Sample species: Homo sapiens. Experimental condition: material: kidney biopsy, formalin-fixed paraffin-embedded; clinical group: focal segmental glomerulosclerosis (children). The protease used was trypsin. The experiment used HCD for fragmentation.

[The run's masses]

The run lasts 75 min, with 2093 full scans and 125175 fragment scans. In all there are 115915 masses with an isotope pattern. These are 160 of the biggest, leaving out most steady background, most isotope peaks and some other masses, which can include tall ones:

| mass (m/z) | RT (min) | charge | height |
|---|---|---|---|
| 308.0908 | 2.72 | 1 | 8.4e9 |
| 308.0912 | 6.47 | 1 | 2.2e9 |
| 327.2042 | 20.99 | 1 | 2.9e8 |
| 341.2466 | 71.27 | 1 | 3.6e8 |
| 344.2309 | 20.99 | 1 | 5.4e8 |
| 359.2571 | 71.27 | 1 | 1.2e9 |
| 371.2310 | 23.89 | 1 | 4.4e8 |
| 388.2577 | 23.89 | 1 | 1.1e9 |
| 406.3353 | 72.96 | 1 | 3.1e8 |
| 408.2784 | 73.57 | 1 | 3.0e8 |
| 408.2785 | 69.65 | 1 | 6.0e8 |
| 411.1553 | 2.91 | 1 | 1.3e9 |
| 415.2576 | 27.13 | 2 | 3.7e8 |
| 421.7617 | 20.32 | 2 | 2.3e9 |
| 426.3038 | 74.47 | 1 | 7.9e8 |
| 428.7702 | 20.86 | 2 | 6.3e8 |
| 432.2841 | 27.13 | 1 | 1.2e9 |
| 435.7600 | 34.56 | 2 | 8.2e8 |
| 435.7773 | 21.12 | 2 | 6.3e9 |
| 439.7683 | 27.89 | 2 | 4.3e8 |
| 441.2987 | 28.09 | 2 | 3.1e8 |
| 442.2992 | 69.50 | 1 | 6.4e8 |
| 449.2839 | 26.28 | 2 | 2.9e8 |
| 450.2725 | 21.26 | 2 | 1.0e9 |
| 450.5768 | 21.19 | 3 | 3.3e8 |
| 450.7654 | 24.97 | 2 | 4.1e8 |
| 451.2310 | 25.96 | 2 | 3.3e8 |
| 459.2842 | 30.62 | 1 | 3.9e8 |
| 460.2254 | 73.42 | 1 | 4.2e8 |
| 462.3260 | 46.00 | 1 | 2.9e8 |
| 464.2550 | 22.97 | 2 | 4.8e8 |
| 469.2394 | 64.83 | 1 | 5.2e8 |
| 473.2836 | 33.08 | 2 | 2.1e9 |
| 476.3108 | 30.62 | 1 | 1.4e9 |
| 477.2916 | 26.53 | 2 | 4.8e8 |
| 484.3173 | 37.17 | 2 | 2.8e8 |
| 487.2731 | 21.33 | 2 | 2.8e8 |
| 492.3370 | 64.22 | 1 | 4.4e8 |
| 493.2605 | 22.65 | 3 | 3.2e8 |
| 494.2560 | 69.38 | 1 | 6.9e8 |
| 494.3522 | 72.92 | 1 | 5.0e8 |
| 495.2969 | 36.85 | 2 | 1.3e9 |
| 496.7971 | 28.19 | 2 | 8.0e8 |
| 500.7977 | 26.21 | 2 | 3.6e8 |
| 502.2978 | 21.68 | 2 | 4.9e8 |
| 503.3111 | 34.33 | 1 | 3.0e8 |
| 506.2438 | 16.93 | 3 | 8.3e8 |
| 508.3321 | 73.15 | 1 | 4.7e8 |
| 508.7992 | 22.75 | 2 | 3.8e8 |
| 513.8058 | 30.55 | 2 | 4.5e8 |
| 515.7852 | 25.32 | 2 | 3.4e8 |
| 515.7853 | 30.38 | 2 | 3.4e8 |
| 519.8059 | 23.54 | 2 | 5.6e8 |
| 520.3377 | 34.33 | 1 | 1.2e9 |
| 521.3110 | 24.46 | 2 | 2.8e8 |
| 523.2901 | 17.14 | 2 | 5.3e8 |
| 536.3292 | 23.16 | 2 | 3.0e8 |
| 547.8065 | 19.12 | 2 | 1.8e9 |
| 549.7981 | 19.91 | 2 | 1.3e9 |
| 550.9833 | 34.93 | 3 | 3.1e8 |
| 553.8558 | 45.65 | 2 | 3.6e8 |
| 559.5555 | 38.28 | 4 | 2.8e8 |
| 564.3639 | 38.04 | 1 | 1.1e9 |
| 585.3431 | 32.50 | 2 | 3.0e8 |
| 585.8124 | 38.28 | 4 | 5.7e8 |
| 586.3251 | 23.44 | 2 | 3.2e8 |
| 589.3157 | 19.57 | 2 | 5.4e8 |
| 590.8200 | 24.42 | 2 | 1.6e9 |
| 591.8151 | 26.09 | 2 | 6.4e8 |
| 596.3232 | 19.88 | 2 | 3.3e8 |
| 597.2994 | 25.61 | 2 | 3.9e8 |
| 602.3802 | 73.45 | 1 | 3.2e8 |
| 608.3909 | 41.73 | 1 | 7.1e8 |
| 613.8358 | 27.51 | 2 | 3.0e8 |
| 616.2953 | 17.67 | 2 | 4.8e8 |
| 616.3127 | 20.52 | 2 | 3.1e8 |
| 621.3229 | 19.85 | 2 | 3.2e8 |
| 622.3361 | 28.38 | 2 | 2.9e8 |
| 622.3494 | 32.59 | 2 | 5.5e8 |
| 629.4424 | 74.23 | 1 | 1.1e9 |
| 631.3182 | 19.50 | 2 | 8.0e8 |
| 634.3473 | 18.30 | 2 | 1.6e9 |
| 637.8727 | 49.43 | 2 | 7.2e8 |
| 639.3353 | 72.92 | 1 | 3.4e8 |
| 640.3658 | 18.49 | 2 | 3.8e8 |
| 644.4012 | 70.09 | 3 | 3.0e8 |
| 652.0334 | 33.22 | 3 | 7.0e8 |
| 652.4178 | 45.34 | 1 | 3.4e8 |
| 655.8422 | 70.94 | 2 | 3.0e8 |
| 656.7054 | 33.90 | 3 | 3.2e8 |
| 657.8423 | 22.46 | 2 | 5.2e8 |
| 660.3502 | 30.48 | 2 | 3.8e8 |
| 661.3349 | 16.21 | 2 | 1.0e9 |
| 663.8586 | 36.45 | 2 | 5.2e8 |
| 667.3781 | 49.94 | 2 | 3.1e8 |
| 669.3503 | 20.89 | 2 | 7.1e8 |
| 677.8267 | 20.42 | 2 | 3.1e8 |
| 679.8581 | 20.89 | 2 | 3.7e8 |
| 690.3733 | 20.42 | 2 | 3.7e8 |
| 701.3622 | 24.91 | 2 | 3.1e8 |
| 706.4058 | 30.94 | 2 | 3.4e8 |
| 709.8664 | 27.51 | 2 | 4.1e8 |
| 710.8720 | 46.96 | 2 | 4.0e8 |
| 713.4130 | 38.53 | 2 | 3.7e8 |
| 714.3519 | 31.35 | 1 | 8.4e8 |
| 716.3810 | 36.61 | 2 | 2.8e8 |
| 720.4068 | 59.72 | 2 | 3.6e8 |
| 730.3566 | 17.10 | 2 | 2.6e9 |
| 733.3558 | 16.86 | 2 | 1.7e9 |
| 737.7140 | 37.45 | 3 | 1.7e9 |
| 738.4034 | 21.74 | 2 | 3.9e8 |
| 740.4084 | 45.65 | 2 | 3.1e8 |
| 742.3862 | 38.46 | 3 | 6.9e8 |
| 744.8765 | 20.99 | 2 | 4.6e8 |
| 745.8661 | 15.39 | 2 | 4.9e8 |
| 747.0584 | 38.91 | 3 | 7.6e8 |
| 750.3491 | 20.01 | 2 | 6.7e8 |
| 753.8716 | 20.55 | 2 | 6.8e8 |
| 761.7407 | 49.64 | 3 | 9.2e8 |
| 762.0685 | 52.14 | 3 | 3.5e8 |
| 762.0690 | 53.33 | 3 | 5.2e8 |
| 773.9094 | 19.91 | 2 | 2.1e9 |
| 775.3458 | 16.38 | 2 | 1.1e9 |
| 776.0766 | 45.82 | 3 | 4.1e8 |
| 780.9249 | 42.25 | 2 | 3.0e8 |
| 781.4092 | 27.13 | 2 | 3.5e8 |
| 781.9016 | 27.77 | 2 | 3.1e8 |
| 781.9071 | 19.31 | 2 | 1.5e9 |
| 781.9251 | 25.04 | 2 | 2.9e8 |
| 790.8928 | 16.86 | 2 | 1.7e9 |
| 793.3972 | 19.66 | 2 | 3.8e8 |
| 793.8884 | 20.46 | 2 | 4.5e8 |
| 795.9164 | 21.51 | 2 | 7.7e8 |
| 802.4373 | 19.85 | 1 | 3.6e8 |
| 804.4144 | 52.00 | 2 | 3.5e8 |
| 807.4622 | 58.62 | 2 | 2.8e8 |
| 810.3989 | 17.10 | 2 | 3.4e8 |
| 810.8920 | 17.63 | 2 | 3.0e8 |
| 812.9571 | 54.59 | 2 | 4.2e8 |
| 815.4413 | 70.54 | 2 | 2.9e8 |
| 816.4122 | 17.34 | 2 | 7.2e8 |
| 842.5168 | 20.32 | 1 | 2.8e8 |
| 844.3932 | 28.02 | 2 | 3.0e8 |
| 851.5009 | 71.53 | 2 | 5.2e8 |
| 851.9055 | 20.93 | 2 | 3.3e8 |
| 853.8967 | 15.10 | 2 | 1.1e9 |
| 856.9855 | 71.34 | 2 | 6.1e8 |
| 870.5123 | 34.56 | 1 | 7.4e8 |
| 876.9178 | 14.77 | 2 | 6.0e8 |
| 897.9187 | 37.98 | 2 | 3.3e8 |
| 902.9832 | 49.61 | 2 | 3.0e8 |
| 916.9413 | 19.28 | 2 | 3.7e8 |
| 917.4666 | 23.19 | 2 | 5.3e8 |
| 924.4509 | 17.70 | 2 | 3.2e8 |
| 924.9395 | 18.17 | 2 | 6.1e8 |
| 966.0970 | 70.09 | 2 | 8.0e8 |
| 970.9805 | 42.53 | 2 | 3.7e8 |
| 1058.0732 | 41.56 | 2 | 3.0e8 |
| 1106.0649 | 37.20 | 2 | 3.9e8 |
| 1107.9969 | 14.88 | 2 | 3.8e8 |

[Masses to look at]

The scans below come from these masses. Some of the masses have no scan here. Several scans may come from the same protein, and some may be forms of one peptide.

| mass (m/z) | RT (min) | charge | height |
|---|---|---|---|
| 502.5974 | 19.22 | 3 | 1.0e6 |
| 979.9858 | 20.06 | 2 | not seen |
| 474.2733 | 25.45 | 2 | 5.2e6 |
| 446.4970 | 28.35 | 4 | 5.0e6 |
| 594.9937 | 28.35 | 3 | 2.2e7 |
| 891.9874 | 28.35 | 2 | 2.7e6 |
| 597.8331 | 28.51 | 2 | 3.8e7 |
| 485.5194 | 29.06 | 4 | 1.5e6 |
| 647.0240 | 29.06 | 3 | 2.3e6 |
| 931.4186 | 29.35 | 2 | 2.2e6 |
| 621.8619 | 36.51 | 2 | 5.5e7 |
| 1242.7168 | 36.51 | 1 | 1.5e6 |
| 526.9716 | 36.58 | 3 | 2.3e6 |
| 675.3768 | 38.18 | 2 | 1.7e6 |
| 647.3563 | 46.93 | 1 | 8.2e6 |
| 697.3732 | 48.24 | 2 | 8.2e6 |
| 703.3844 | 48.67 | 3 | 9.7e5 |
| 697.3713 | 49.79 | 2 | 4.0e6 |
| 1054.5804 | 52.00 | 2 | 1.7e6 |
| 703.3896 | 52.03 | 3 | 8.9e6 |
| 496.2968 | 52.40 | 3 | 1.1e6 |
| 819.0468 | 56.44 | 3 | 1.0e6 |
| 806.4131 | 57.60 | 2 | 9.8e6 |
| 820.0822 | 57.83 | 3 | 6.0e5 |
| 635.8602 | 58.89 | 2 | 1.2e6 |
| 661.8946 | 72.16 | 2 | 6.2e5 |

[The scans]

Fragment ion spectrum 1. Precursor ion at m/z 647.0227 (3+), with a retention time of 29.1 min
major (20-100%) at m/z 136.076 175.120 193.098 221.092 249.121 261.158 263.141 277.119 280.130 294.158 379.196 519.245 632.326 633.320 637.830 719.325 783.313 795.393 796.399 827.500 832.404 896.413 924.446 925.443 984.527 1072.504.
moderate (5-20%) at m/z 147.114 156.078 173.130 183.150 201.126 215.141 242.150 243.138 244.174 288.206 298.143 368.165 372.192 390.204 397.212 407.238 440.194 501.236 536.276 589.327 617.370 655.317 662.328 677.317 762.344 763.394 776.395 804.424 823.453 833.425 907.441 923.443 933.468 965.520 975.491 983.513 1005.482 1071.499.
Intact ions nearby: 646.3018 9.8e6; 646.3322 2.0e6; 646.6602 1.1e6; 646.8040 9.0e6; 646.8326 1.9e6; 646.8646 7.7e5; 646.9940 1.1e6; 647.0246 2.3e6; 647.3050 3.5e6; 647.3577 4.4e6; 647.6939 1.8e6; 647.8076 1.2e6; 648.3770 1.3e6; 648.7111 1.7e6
Fragment annotation:
| m/z | ion |
|---|---|
| 175.120 | y1 +R |
| 288.206 | y2 +L |
| 617.370 | y5 +VET |
| 827.500 | y7 +PI |
| 823.453 | y14++ |
| 294.158 | b2 +K(fo)H |
| 407.238 | b3 +L |
| 536.276 | b4 +E |
| 975.491 | b8 |
Candidate peptides: {"K(fo)HLEINPDHPIVETLR": "fairly confident, 90%"}
Protein: Heat shock protein HSP 90-beta (HSP90AB1, P08238)

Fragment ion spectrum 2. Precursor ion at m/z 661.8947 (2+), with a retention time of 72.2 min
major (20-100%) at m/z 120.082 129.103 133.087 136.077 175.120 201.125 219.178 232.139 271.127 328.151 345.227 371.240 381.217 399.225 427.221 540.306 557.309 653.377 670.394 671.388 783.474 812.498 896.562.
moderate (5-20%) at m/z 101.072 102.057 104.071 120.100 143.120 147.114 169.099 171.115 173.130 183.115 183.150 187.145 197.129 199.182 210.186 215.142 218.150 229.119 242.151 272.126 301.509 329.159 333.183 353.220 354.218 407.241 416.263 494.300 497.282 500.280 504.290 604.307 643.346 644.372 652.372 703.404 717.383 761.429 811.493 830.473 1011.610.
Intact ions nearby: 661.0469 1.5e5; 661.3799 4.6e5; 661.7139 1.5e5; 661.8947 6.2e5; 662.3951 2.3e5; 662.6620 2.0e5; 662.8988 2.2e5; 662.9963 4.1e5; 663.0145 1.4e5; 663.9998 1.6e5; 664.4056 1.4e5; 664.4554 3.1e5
Fragment annotation:
| m/z | ion |
|---|---|
| 175.120 | y1 +R |
| 371.240 | y3 +PV |
| 500.280 | y4 +E |
| 557.309 | y5 +G |
| 670.394 | y6 +L |
| 783.474 | y7 +L |
| 896.562 | y8 +L |
| 271.127 | b2 +(fo)-IE |
| 328.151 | b3 +G |
| 427.221 | b4 +V |
| 540.306 | b5 +L |
| 653.377 | b6 +L |
| 354.218 | y3-NH3 |
| 652.372 | y6-H2O |
| 399.225 | a4 |
| 143.120 | int. LG-CO |
| 171.115 | int. LG |
| 197.129 | int. PV |
| 102.057 | imm E |
Candidate peptides: {"(fo)-IEGVLLLGEPVR": "fairly confident, 90%"}
Protein: Haloacid dehalogenase-like hydrolase domain-containing 5 (HDHD5, Q9BXW7)

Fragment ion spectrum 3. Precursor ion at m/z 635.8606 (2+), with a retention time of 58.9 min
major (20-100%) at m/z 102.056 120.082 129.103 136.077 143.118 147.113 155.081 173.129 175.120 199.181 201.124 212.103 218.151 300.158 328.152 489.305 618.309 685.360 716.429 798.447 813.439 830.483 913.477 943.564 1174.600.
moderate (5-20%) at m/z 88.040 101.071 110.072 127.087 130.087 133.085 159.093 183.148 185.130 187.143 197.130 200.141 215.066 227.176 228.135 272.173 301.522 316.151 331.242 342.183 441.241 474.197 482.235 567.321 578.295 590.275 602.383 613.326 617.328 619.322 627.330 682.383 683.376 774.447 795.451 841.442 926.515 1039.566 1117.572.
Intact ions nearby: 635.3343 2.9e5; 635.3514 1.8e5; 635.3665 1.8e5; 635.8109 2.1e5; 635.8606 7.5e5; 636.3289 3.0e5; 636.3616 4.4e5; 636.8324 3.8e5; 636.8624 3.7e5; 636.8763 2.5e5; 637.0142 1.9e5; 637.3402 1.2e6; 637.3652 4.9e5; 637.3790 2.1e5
Fragment annotation:
| m/z | ion |
|---|---|
| 147.113 | y1 +K |
| 218.151 | y2 +A |
| 489.305 | y5 +GTI |
| 602.383 | y6 +L |
| 716.429 | y7 +N |
| 830.483 | y8 +N |
| 943.564 | y9 +I |
| 215.066 | b2 +(fo)-AD |
| 328.152 | b3 +L |
| 441.241 | b4 +I |
| 129.103 | y1-H2O |
| 130.087 | y1-NH3 |
| 200.141 | y2-H2O |
| 201.124 | y2-NH3 |
| 813.439 | y8-NH3 |
| 926.515 | y9-NH3 |
| 300.158 | a3 |
| 627.330 | parent-NH3++ |
| 88.040 | imm D |
Candidate peptides: {"(fo)-ADLINNLGTIAK": "fairly confident, 90%"}
Protein: Heat shock protein HSP 90-beta (HSP90AB1, P08238) (or a close relative)

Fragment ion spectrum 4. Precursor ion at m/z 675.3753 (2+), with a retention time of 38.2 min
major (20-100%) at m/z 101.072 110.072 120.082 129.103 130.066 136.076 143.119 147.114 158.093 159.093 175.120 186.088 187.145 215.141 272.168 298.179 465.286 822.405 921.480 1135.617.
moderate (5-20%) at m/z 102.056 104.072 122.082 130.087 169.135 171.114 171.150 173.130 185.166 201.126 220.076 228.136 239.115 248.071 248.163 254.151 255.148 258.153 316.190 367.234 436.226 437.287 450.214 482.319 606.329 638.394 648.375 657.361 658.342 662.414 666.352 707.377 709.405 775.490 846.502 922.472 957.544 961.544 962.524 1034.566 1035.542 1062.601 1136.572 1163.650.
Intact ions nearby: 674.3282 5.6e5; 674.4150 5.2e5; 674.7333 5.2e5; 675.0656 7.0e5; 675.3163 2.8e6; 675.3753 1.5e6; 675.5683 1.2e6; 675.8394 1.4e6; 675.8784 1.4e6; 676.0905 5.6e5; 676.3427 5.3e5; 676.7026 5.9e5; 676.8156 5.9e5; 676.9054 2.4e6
Fragment annotation:
| m/z | ion |
|---|---|
| 147.114 | y1 +K |
| 248.163 | y2 +T |
| 436.226 | y4 +GM |
| 606.329 | y6 +GI |
| 707.377 | y7 +T |
| 822.405 | y8 +D |
| 921.480 | y9 +V |
| 1034.566 | y10 +I |
| 1135.617 | y11 +T |
| 215.141 | b2 +TL |
| 316.190 | b3 +T |
| 129.103 | y1-H2O |
| 130.087 | y1-NH3 |
| 298.179 | b3-H2O |
| 187.145 | a2 |
| 228.136 | int. GIG |
Candidate peptides: {"TLTIVDTGIGMTK": "tentative, 50%", "TLTLVDTGIGMTK": "tentative, 50%"}
Leucine and isoleucine cannot be told apart here.
Protein: Heat shock protein HSP 90-beta (HSP90AB1, P08238) (or a close relative)

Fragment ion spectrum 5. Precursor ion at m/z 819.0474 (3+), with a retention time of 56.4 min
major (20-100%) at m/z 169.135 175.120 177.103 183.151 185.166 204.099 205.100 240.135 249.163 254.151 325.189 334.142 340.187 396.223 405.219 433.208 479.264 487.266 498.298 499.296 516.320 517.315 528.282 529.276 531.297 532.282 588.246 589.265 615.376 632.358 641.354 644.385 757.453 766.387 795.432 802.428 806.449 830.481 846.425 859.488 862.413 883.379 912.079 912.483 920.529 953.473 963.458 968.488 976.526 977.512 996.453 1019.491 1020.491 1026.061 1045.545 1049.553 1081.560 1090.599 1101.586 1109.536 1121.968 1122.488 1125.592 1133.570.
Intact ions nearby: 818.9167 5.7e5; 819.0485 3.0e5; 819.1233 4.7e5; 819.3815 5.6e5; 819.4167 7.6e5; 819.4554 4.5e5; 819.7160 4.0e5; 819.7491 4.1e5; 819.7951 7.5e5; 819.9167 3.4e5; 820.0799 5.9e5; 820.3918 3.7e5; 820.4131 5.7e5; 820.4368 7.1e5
Fragment annotation:
| m/z | ion |
|---|---|
| 516.320 | y4 |
| 766.387 | y6 +C(triox)V |
| 205.100 | b2 +GF |
| 334.142 | b3 +E |
| 433.208 | b4 +V |
| 532.282 | b5 +V |
| 499.296 | y4-NH3 |
| 177.103 | a2 |
| 405.219 | a4 |
Candidate peptides: {"GFEVVYM(ox)TEPIDEYC(triox)VQQLK": "doubtful, 30%", "GFEVVYMTEP(ox)IDEYC(triox)VQQLK": "doubtful, 5%"}
The site of the modification is ambiguous.
Protein: Heat shock protein HSP 90-beta (HSP90AB1, P08238) (or a close relative), if the peptide is right

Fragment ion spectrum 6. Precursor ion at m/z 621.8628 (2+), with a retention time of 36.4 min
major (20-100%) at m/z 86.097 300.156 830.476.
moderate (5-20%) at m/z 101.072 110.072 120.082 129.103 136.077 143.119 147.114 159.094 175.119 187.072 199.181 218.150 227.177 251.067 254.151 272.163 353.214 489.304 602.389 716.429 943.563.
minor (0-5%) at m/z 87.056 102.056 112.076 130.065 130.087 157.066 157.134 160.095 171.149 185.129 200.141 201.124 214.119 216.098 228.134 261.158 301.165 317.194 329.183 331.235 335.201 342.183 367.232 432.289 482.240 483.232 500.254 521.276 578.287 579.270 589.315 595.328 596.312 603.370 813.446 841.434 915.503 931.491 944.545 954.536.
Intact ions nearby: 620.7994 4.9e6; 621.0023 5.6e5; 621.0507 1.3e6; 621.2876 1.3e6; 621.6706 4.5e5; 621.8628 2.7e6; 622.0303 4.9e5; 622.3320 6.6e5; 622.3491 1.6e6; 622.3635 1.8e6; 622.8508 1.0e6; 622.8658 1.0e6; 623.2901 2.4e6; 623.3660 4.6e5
Against scan 3, the neutral mass is about 28.00 Da lighter. The peaks in common include that scan's y1, y2, y5, y6, y7, y8 and y9. Moved by the same mass: scan 3's b2 to 187.072, b3 to 300.156.
Fragment annotation:
| m/z | ion |
|---|---|
| 147.114 | y1 +K |
| 218.150 | y2 +A |
| 331.235 | y3 +I |
| 432.289 | y4 +T |
| 489.304 | y5 +G |
| 602.389 | y6 +L |
| 716.429 | y7 +N |
| 830.476 | y8 +N |
| 943.563 | y9 +I |
| 187.072 | b2 +AD |
| 300.156 | b3 +L |
| 129.103 | y1-H2O |
| 130.087 | y1-NH3 |
| 200.141 | y2-H2O |
| 201.124 | y2-NH3 |
| 813.446 | y8-NH3 |
| 272.163 | a3 |
| 157.134 | int. IA-CO |
| 185.129 | int. IA |
| 199.181 | int. LI-CO |
| 227.177 | int. LI |
| 228.134 | int. IN |
| 86.097 | imm L/I |
| 87.056 | imm N |
Candidate peptides: {"ADLINNLGTIAK": "confident, 99%"}
Protein: Heat shock protein HSP 90-beta (HSP90AB1, P08238) (or a close relative)

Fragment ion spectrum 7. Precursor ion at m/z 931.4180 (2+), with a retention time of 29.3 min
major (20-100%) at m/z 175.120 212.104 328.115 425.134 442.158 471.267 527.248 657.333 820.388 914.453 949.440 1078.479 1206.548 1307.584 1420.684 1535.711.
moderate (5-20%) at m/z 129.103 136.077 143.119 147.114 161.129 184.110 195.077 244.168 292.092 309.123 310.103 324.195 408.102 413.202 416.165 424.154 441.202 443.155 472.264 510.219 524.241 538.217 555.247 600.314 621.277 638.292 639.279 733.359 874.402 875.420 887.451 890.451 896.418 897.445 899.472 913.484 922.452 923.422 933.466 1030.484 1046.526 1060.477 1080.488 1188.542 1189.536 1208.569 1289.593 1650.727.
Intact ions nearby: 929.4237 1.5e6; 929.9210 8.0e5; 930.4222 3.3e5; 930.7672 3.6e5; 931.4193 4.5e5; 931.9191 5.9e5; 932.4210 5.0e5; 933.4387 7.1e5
Fragment annotation: no ion series assigned
Candidate peptides: unassigned

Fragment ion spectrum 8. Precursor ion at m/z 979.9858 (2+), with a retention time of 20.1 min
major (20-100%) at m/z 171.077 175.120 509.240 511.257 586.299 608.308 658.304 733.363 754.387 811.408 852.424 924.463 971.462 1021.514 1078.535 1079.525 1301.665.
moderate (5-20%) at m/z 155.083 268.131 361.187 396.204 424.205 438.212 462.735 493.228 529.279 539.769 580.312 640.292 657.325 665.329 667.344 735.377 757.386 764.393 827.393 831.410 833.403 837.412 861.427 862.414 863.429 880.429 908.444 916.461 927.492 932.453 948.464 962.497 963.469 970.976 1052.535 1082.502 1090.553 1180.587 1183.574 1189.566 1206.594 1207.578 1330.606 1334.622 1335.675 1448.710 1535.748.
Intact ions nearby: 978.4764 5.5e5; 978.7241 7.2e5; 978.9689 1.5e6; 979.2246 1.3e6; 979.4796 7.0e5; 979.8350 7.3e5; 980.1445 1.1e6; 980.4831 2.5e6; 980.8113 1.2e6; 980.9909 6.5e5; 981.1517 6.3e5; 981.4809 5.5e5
Fragment annotation:
| m/z | ion |
|---|---|
| 175.120 | y1 +R |
| 757.386 | y7 |
| 927.492 | y9 +GL |
| 1090.553 | y10 +Y |
| 1301.665 | y12 +PN |
| 1448.710 | y13 +F |
| 1535.748 | y14 +S |
| 880.429 | y16++ +SH |
| 658.304 | b6 |
| 640.292 | b6-H2O |
| 970.976 | parent-H2O++ |
| 971.462 | parent-NH3++ |
Candidate peptides: {"AQSHSFPNYGLSHGLTSR": "fairly confident, 90%"}
Protein: Haloacid dehalogenase-like hydrolase domain-containing protein 3 (HDHD3, Q9BSH5)

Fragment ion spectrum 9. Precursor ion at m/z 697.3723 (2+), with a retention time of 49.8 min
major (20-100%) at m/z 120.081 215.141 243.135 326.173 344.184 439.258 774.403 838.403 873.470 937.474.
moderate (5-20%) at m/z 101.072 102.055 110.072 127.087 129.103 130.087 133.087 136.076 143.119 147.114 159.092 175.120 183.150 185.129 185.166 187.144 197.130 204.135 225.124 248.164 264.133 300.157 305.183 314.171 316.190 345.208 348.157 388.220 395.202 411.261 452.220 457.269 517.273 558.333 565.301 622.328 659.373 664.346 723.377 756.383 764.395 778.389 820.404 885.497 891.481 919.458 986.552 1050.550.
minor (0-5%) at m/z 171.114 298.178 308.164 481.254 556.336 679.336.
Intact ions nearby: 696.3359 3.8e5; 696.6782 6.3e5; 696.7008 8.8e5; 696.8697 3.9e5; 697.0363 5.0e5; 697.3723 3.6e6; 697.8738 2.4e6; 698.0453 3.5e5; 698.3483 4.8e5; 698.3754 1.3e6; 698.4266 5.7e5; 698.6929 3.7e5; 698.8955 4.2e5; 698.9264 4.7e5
Fragment annotation:
| m/z | ion |
|---|---|
| 147.114 | y1 +K |
| 248.164 | y2 +T |
| 395.202 | y3 +M(ox) |
| 452.220 | y4 +G |
| 565.301 | y5 +I |
| 622.328 | y6 +G |
| 723.377 | y7 +T |
| 838.403 | y8 +D |
| 937.474 | y9 +V |
| 1050.550 | y10 +I |
| 243.135 | b2 +(fo)-TL |
| 344.184 | b3 +T |
| 457.269 | b4 +I |
| 556.336 | b5 +V |
| 129.103 | y1-H2O |
| 130.087 | y1-NH3 |
| 388.220 | y4-CH4SO |
| 558.333 | y6-CH4SO |
| 659.373 | y7-CH4SO |
| 774.403 | y8-CH4SO |
| 873.470 | y9-CH4SO |
| 919.458 | y9-H2O |
| 986.552 | y10-CH4SO |
| 517.273 | y10-NH3++ |
| 225.124 | b2-H2O |
| 326.173 | b3-H2O |
| 439.258 | b4-H2O |
| 102.055 | a1 |
| 215.141 | a2 |
| 316.190 | a3 |
| 143.119 | int. GI-CO |
| 171.114 | int. GI |
Candidate peptides: {"(fo)-TLTIVDTGIGM(ox)TK": "fairly confident, 90%"}
Protein: Heat shock protein HSP 90-beta (HSP90AB1, P08238) (or a close relative)

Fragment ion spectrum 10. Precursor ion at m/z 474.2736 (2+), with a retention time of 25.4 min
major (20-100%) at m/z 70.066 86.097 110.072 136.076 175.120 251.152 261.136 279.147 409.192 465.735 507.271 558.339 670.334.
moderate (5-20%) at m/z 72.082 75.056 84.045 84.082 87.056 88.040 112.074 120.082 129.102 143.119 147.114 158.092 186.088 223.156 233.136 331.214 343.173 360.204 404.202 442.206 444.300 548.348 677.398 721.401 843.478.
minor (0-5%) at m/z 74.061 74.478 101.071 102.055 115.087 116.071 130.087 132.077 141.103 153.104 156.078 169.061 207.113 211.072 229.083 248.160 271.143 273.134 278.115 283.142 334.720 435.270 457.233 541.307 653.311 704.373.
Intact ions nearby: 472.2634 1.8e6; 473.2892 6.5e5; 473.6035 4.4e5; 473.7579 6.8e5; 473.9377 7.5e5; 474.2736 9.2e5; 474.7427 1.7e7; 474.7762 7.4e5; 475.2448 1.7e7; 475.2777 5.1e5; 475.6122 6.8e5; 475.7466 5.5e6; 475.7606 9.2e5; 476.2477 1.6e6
Fragment annotation:
| m/z | ion |
|---|---|
| 175.120 | y1 +R |
| 435.270 | y3 +FL |
| 548.348 | y4 +I |
| 677.398 | y5 +E |
| 271.143 | b2 +NK(fo) |
| 158.092 | y1-NH3 |
| 87.056 | a1 |
| 84.045 | imm E-H2O |
| 86.097 | imm L/I |
| 102.055 | imm E |
| 120.082 | imm F |
Candidate peptides: {"NK(fo)EIFLR": "doubtful, 20%", "(fo)-NKEIFLR": "doubtful, 15%"}
The site of the modification is ambiguous.
Protein: Heat shock protein HSP 90-beta (HSP90AB1, P08238) (or a close relative), if the peptide is right

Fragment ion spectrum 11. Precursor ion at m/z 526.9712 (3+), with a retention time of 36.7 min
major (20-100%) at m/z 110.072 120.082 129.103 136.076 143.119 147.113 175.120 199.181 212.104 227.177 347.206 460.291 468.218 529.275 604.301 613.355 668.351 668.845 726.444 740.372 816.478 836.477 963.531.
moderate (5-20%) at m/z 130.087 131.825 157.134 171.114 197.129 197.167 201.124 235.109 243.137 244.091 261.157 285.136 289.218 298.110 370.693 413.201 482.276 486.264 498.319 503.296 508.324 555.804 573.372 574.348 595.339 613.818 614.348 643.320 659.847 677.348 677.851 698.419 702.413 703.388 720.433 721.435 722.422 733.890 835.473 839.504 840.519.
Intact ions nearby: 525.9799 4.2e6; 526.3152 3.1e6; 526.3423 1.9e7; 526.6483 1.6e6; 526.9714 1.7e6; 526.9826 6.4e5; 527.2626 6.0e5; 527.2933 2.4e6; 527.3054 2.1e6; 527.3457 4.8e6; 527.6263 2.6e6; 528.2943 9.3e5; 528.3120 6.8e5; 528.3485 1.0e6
Fragment annotation:
| m/z | ion |
|---|---|
| 175.120 | y1 +R |
| 529.275 | y4 +PQE |
| 643.320 | y5 +N |
| 740.372 | y6 +P |
| 370.693 | y6++ |
| 243.137 | b2 +EL |
| 498.319 | b4 +K(me)I |
| 613.355 | b5 +D |
| 726.444 | b6 +I |
| 574.348 | b10++ |
| 595.339 | b5-H2O |
Candidate peptides: {"ELK(me)IDIIPNPQER": "tentative, 60%", "ELKID(me)IIPNPQER": "doubtful, 15%", "E(me)LKIDIIPNPQER": "doubtful, 10%"}
The site of the modification is ambiguous.
Protein: Heat shock protein HSP 90-beta (HSP90AB1, P08238) (or a close relative)

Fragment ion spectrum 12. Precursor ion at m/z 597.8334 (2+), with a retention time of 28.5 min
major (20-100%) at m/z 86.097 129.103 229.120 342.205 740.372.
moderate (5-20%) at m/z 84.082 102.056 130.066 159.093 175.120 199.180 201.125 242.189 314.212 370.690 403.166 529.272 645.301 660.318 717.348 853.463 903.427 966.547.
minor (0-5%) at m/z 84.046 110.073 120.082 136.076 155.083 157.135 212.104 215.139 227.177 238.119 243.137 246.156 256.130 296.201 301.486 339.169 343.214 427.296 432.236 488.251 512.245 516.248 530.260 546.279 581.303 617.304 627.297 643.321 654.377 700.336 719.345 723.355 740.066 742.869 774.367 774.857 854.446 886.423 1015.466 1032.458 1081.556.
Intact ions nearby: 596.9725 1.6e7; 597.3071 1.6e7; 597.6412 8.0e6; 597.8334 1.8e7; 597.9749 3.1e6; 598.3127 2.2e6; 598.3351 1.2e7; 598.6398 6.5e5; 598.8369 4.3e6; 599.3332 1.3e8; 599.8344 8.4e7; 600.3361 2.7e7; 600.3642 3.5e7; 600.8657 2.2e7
Fragment annotation:
| m/z | ion |
|---|---|
| 175.120 | y1 +R |
| 529.272 | y4 +PQE |
| 643.321 | y5 +N |
| 740.372 | y6 +P |
| 370.690 | y6++ |
| 853.463 | y7 +I |
| 966.547 | y8 +I |
| 1081.556 | y9 +D |
| 229.120 | b2 +ID |
| 342.205 | b3 +I |
| 512.245 | y4-NH3 |
| 723.355 | y6-NH3 |
| 201.125 | a2 |
| 314.212 | a3 |
| 199.180 | int. II-CO |
| 212.104 | int. PN |
| 227.177 | int. II |
| 84.046 | imm E-H2O |
| 86.097 | imm L/I |
| 102.056 | imm E |
Candidate peptides: {"IDIIPNPQER": "confident, 99%"}
Protein: Heat shock protein HSP 90-beta (HSP90AB1, P08238) (or a close relative)

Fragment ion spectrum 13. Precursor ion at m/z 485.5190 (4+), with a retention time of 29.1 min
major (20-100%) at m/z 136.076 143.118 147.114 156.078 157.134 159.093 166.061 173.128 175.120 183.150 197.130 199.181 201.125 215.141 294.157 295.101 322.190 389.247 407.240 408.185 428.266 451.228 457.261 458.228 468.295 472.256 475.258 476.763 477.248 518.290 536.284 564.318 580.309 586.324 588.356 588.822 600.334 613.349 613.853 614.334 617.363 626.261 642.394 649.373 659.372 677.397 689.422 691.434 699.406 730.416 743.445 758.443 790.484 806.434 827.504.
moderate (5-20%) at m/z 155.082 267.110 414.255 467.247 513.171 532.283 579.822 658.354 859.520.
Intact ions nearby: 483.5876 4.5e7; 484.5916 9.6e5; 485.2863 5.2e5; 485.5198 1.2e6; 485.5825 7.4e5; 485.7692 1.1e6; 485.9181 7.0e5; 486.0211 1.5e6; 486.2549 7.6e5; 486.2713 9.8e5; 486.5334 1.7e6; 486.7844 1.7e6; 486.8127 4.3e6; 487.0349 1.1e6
Same neutral mass as scan 1, at another charge and at about the same time. The peaks in common include scan 1's b2, b3, b4, y1, y5 and y7.
Fragment annotation:
| m/z | ion |
|---|---|
| 175.120 | y1 +R |
| 389.247 | y3 +TL |
| 518.290 | y4 +E |
| 617.363 | y5 +V |
| 827.504 | y7 +PI |
| 414.255 | y7++ |
| 322.190 | y8+++ +H |
| 588.822 | y10++ +PD |
| 294.157 | b2 +K(fo)H |
| 407.240 | b3 +L |
| 536.284 | b4 +E |
| 649.373 | b5 +I |
| 600.334 | y5-NH3 |
| 579.822 | y10-H2O++ |
| 580.309 | y10-NH3++ |
Candidate peptides: {"K(fo)HLEINPDHPIVETLR": "fairly confident, 85%"}
Protein: Heat shock protein HSP 90-beta (HSP90AB1, P08238)

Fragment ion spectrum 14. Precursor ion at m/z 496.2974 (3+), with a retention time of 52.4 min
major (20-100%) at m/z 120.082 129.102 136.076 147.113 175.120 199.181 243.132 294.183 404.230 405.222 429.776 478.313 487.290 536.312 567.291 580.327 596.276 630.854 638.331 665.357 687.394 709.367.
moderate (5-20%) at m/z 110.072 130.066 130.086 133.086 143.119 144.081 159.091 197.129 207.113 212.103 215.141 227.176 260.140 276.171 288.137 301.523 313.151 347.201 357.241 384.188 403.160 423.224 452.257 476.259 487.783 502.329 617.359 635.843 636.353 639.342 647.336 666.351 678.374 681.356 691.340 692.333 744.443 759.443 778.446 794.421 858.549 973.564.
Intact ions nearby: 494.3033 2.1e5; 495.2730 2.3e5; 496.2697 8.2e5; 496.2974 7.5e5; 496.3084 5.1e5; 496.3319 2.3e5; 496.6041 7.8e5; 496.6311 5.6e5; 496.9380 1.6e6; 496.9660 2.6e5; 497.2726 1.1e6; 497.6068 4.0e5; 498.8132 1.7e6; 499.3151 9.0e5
Fragment annotation:
| m/z | ion |
|---|---|
| 175.120 | y1 +R |
| 502.329 | y4 +TLL |
| 617.359 | y5 +D |
| 858.549 | y7 +VK(me) |
| 429.776 | y7++ |
| 973.564 | y8 +D |
| 487.290 | y8++ |
| 580.327 | y9++ +W |
| 630.854 | y10++ +T |
| 687.394 | y11++ +L |
| 227.176 | b2 +LL |
| 199.181 | a2 |
| 403.160 | int. TWD |
| 159.091 | imm W |
Candidate peptides: {"LLTWDVK(me)DTLLR": "fairly confident, 85%"}
Protein: Haloacid dehalogenase-like hydrolase domain-containing protein 3 (HDHD3, Q9BSH5)

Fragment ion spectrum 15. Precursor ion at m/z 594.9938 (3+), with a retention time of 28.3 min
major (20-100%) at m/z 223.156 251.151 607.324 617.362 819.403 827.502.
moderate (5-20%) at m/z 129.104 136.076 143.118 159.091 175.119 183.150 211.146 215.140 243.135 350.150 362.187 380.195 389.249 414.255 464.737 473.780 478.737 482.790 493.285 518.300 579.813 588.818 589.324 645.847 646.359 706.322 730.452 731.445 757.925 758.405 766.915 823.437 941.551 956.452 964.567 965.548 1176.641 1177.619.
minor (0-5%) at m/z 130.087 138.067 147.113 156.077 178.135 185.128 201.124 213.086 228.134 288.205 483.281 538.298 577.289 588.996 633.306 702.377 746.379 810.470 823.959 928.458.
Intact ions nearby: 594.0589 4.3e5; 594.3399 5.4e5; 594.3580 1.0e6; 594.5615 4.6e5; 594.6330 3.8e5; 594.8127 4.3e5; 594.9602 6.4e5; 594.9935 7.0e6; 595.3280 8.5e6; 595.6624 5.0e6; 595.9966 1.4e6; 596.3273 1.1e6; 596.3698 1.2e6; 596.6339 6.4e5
Relative to scan 1, this peptide measures about 156.09 Da lighter. The peaks in common include scan 1's y1, y2, y5, y7 and y14++. Shifted by that mass: that scan's b3 to 251.151 (b2 here), b4 to 380.195 (b3 here), b8 to 819.403 (b7 here).
Fragment annotation:
| m/z | ion |
|---|---|
| 175.119 | y1 +R |
| 288.205 | y2 +L |
| 389.249 | y3 +T |
| 518.300 | y4 +E |
| 617.362 | y5 +V |
| 730.452 | y6 +I |
| 827.502 | y7 +P |
| 414.255 | y7++ |
| 964.567 | y8 +H |
| 482.790 | y8++ |
| 1176.641 | y10 +PD |
| 588.818 | y10++ |
| 645.847 | y11++ +N |
| 702.377 | y12++ +I |
| 766.915 | y13++ +E |
| 823.437 | y14++ +L |
| 251.151 | b2 +HL |
| 380.195 | b3 +E |
| 493.285 | b4 +I |
| 607.324 | b5 +N |
| 819.403 | b7 +PD |
| 956.452 | b8 +H |
| 478.737 | b8++ |
| 810.470 | y7-NH3 |
| 473.780 | y8-H2O++ |
| 579.813 | y10-H2O++ |
| 758.405 | y13-NH3++ |
| 362.187 | b3-H2O |
| 223.156 | a2 |
| 588.996 | parent-H2O+++ |
| 589.324 | parent-NH3+++ |
| 183.150 | int. PI-CO |
| 211.146 | int. PI |
| 213.086 | int. PD |
| 215.140 | int. TL |
| 228.134 | int. IN |
| 243.135 | int. LE |
| 350.150 | int. PDH |
Candidate peptides: {"HLEINPDHPIVETLR": "confident, 99%"}
Protein: Heat shock protein HSP 90-beta (HSP90AB1, P08238)

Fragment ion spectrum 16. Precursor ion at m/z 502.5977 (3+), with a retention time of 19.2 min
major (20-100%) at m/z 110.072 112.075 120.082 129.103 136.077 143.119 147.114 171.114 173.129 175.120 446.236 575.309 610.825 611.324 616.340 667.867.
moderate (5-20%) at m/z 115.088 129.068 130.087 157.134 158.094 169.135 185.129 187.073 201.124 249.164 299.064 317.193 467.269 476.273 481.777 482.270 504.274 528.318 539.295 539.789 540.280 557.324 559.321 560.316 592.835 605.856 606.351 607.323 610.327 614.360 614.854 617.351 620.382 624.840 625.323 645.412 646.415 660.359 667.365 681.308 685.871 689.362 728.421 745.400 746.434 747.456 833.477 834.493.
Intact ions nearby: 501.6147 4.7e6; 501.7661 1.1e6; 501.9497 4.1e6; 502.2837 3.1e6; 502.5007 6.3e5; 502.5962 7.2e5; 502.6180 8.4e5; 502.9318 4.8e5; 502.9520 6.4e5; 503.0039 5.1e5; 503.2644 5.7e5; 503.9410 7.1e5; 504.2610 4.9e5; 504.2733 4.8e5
Fragment annotation:
| m/z | ion |
|---|---|
| 175.120 | y1 +R |
| 559.321 | y4 +ERV |
| 482.270 | y8++ |
| 539.789 | y9++ +N(deam) |
| 575.309 | y10++ +A |
| 624.840 | y11++ +V |
| 158.094 | y1-NH3 |
| 120.082 | imm F |
Candidate peptides: {"EQVAN(deam)SAFVERVR": "fairly confident, 95%"}
Protein: Heat shock protein HSP 90-beta (HSP90AB1, P08238) (or a close relative)

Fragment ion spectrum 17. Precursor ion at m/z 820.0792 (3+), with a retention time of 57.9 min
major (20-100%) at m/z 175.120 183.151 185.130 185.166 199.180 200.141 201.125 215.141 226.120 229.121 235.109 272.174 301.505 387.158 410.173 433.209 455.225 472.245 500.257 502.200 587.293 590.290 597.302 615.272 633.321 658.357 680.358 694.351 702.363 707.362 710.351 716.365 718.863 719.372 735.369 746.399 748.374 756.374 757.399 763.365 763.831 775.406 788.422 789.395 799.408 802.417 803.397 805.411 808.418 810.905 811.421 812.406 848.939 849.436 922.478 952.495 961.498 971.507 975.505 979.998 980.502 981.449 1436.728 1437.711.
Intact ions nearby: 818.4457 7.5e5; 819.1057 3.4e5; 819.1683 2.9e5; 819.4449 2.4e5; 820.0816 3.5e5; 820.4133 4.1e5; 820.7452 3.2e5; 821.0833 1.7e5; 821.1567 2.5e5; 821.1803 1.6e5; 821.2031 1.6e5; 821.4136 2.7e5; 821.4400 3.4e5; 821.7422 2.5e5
Fragment annotation:
| m/z | ion |
|---|---|
| 680.358 | y6 |
| 1436.728 | y13 |
| 718.863 | y13++ |
| 775.406 | y14++ +I |
| 848.939 | y15++ +F |
| 922.478 | y16++ +F |
| 979.998 | y17++ +D |
| 387.158 | b4 |
| 615.272 | b6 +LD |
| 710.351 | y13-NH3++ |
| 410.173 | int. DFF |
| 433.209 | int. FIGD |
| 849.436 | y15++ isotope |
| 980.502 | y17++ isotope |
Candidate peptides: {"GVDDLDFFIGDEAIDK(me2)PTYATK": "doubtful, 35%"}
Protein: Actin-related protein 3B (ACTR3B, Q9P1U1), if the peptide is right

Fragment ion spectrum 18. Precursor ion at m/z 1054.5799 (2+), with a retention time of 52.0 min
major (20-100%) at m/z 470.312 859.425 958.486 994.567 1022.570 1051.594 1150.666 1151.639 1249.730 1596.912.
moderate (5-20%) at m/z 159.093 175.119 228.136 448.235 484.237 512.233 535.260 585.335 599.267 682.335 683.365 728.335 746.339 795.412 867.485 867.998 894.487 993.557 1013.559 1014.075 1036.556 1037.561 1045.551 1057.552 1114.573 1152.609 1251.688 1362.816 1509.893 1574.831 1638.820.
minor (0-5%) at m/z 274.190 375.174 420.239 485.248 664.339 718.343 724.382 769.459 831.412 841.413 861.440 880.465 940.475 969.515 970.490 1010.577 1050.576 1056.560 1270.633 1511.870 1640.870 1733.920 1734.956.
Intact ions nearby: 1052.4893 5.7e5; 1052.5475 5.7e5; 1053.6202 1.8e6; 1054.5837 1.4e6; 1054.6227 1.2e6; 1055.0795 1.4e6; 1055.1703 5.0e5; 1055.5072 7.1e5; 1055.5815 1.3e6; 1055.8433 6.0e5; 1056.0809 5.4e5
Fragment annotation:
| m/z | ion |
|---|---|
| 175.119 | y1 +R |
| 274.190 | y2 +V |
| 470.312 | y4 +PV |
| 585.335 | y5 +D |
| 769.459 | y7 +AL |
| 994.567 | y9 +PQ |
| 1051.594 | y10 +G |
| 1150.666 | y11 +V |
| 1249.730 | y12 +V |
| 1362.816 | y13 +L |
| 1509.893 | y14 +F |
| 1596.912 | y15 +S |
| 867.485 | y16++ +H |
| 969.515 | y18++ +GM(ox) |
| 228.136 | b3 +AVG |
| 375.174 | b4 +M(ox) |
| 512.233 | b5 +H |
| 599.267 | b6 +S |
| 746.339 | b7 +F |
| 859.425 | b8 +L |
| 958.486 | b9 +V |
| 1057.552 | b10 +V |
| 1114.573 | b11 +G |
| 1638.820 | b16 |
| 448.235 | b5-CH4SO |
| 535.260 | b6-CH4SO |
| 682.335 | b7-CH4SO |
| 841.413 | b8-H2O |
| 894.487 | b9-CH4SO |
| 940.475 | b9-H2O |
| 993.557 | b10-CH4SO |
| 1050.576 | b11-CH4SO |
| 1574.831 | b16-CH4SO |
| 484.237 | a5 |
| 1022.570 | parent-CH4SO++ |
| 1045.551 | parent-H2O++ |
Candidate peptides: {"AVGM(ox)HSFLVVGPQALDPVVR": "confident, 99%"}
Protein: Haloacid dehalogenase-like hydrolase domain-containing protein 3 (HDHD3, Q9BSH5)

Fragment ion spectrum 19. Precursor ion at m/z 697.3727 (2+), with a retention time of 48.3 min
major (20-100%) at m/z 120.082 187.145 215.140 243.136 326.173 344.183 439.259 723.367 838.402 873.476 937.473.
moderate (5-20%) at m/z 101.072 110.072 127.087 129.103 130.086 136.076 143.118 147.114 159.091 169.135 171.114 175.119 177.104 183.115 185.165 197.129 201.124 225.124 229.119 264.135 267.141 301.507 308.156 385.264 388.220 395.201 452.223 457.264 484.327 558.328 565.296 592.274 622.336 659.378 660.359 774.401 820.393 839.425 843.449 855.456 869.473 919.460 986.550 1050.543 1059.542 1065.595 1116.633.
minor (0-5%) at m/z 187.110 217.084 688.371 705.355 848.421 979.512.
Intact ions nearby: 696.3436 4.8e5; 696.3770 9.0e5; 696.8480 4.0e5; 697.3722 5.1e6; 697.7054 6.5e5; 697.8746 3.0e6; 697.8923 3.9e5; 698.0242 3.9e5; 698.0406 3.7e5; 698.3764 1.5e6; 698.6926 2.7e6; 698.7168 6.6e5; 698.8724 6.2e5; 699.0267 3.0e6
The same precursor as scan 9, but 2 min earlier. Shared peaks include that scan's y3, y4, y5, y6, y7, y8, y9 and y10.
Fragment annotation:
| m/z | ion |
|---|---|
| 147.114 | y1 +K |
| 395.201 | y3 +M(ox)T |
| 452.223 | y4 +G |
| 565.296 | y5 +I |
| 622.336 | y6 +G |
| 723.367 | y7 +T |
| 838.402 | y8 +D |
| 937.473 | y9 +V |
| 1050.543 | y10 +I |
| 243.136 | b2 +(fo)-TL |
| 344.183 | b3 +T |
| 457.264 | b4 +I |
| 129.103 | y1-H2O |
| 130.086 | y1-NH3 |
| 388.220 | y4-CH4SO |
| 558.328 | y6-CH4SO |
| 659.378 | y7-CH4SO |
| 705.355 | y7-H2O |
| 774.401 | y8-CH4SO |
| 820.393 | y8-H2O |
| 873.476 | y9-CH4SO |
| 919.460 | y9-H2O |
| 225.124 | b2-H2O |
| 326.173 | b3-H2O |
| 439.259 | b4-H2O |
| 215.140 | a2 |
| 688.371 | parent-H2O++ |
| 143.118 | int. GI-CO |
| 171.114 | int. GI |
| 217.084 | int. DT |
Candidate peptides: {"(fo)-TLTIVDTGIGM(ox)TK": "fairly confident, 90%"}
Protein: Heat shock protein HSP 90-beta (HSP90AB1, P08238) (or a close relative)

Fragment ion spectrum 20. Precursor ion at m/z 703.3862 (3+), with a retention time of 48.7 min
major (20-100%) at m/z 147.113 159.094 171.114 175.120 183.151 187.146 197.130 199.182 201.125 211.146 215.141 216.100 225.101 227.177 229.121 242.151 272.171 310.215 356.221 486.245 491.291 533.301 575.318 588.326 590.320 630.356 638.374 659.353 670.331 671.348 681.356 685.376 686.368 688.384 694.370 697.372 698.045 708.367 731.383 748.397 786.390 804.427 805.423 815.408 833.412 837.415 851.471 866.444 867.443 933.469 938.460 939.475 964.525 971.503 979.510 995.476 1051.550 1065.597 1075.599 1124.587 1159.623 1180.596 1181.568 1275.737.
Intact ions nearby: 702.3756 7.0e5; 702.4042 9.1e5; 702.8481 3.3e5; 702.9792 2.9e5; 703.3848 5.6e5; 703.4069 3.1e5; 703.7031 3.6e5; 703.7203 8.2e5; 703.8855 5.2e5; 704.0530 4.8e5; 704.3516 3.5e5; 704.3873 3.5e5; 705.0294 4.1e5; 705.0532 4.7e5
Fragment annotation:
| m/z | ion |
|---|---|
| 175.120 | y1 +R |
| 575.318 | y4 +EK(me)E |
| 851.471 | y6 +YL |
| 1065.597 | y8 +TL |
| 533.301 | y8++ |
| 1275.737 | y10 +PI |
| 638.374 | y10++ |
| 225.101 | b2 +HS |
| 670.331 | b6 |
| 833.412 | b7 +Y |
| 697.372 | parent-H2O+++ |
| 491.291 | int. ITLY |
Candidate peptides: {"HSQFIGYPITLYLEK(me)ER": "tentative, 50%", "HSQFIGYPITLYLEKE(me)R": "doubtful, 20%", "HSQFIGYPITLYLE(me)KER": "doubtful, 15%"}
The site of the modification is ambiguous.
Protein: Heat shock protein HSP 90-beta (HSP90AB1, P08238) (or a close relative)

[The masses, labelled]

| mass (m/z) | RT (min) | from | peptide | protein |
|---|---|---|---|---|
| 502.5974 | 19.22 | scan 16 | EQVAN(deam)SAFVERVR | HSP90AB1 (or a close relative) |
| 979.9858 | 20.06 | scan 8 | AQSHSFPNYGLSHGLTSR | HDHD3 |
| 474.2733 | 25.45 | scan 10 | NK(fo)EIFLR (only a guess) | HSP90AB1 (or a close relative), if the peptide is right |
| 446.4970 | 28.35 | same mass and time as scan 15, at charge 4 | HLEINPDHPIVETLR | HSP90AB1 |
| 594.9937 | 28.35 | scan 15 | HLEINPDHPIVETLR | HSP90AB1 |
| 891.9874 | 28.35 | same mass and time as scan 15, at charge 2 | HLEINPDHPIVETLR | HSP90AB1 |
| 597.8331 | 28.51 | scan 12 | IDIIPNPQER | HSP90AB1 (or a close relative) |
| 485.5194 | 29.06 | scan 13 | K(fo)HLEINPDHPIVETLR | HSP90AB1 |
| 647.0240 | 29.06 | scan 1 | K(fo)HLEINPDHPIVETLR | HSP90AB1 |
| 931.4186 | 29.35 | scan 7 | no label | - |
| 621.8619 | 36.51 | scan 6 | ADLINNLGTIAK | HSP90AB1 (or a close relative) |
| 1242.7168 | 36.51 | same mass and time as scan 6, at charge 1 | ADLINNLGTIAK | HSP90AB1 (or a close relative) |
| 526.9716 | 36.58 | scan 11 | ELK(me)IDIIPNPQER (site uncertain) | HSP90AB1 (or a close relative) |
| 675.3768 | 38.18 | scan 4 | TLTIVDTGIGMTK (I or L uncertain) | HSP90AB1 (or a close relative) |
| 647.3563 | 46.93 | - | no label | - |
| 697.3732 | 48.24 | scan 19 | (fo)-TLTIVDTGIGM(ox)TK | HSP90AB1 (or a close relative) |
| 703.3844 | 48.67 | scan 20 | HSQFIGYPITLYLEK(me)ER (site uncertain) | HSP90AB1 (or a close relative) |
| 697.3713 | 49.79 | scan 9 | (fo)-TLTIVDTGIGM(ox)TK | HSP90AB1 (or a close relative) |
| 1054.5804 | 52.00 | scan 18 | AVGM(ox)HSFLVVGPQALDPVVR | HDHD3 |
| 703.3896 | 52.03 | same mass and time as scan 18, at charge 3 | AVGM(ox)HSFLVVGPQALDPVVR | HDHD3 |
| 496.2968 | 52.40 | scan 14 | LLTWDVK(me)DTLLR | HDHD3 |
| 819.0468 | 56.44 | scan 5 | GFEVVYM(ox)TEPIDEYC(triox)VQQLK (only a guess) | HSP90AB1 (or a close relative), if the peptide is right |
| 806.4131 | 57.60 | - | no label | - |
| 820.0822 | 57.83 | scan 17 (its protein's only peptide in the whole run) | GVDDLDFFIGDEAIDK(me2)PTYATK (only a guess) | ACTR3B, if the peptide is right (rests on one peptide) |
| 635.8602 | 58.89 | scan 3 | (fo)-ADLINNLGTIAK | HSP90AB1 (or a close relative) |
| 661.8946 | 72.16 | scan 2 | (fo)-IEGVLLLGEPVR | HDHD5 |

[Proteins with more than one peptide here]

- Scans 1, 3, 4, 6, 9, 11, 12, 13, 15, 16, 19 and 20: 8 peptides of Heat shock protein HSP 90-beta (HSP90AB1, P08238). These scans cover residues 70-107, 205-221, 492-504 and 624-639 of its 724 residues. 6 of the peptides could also come from a close relative. Scans 5 and 10 may belong here too.
- Scans 8, 14 and 18: 3 peptides of Haloacid dehalogenase-like hydrolase domain-containing protein 3 (HDHD3, Q9BSH5). These scans cover residues 9-20, 55-72 and 203-222 of its 251 residues.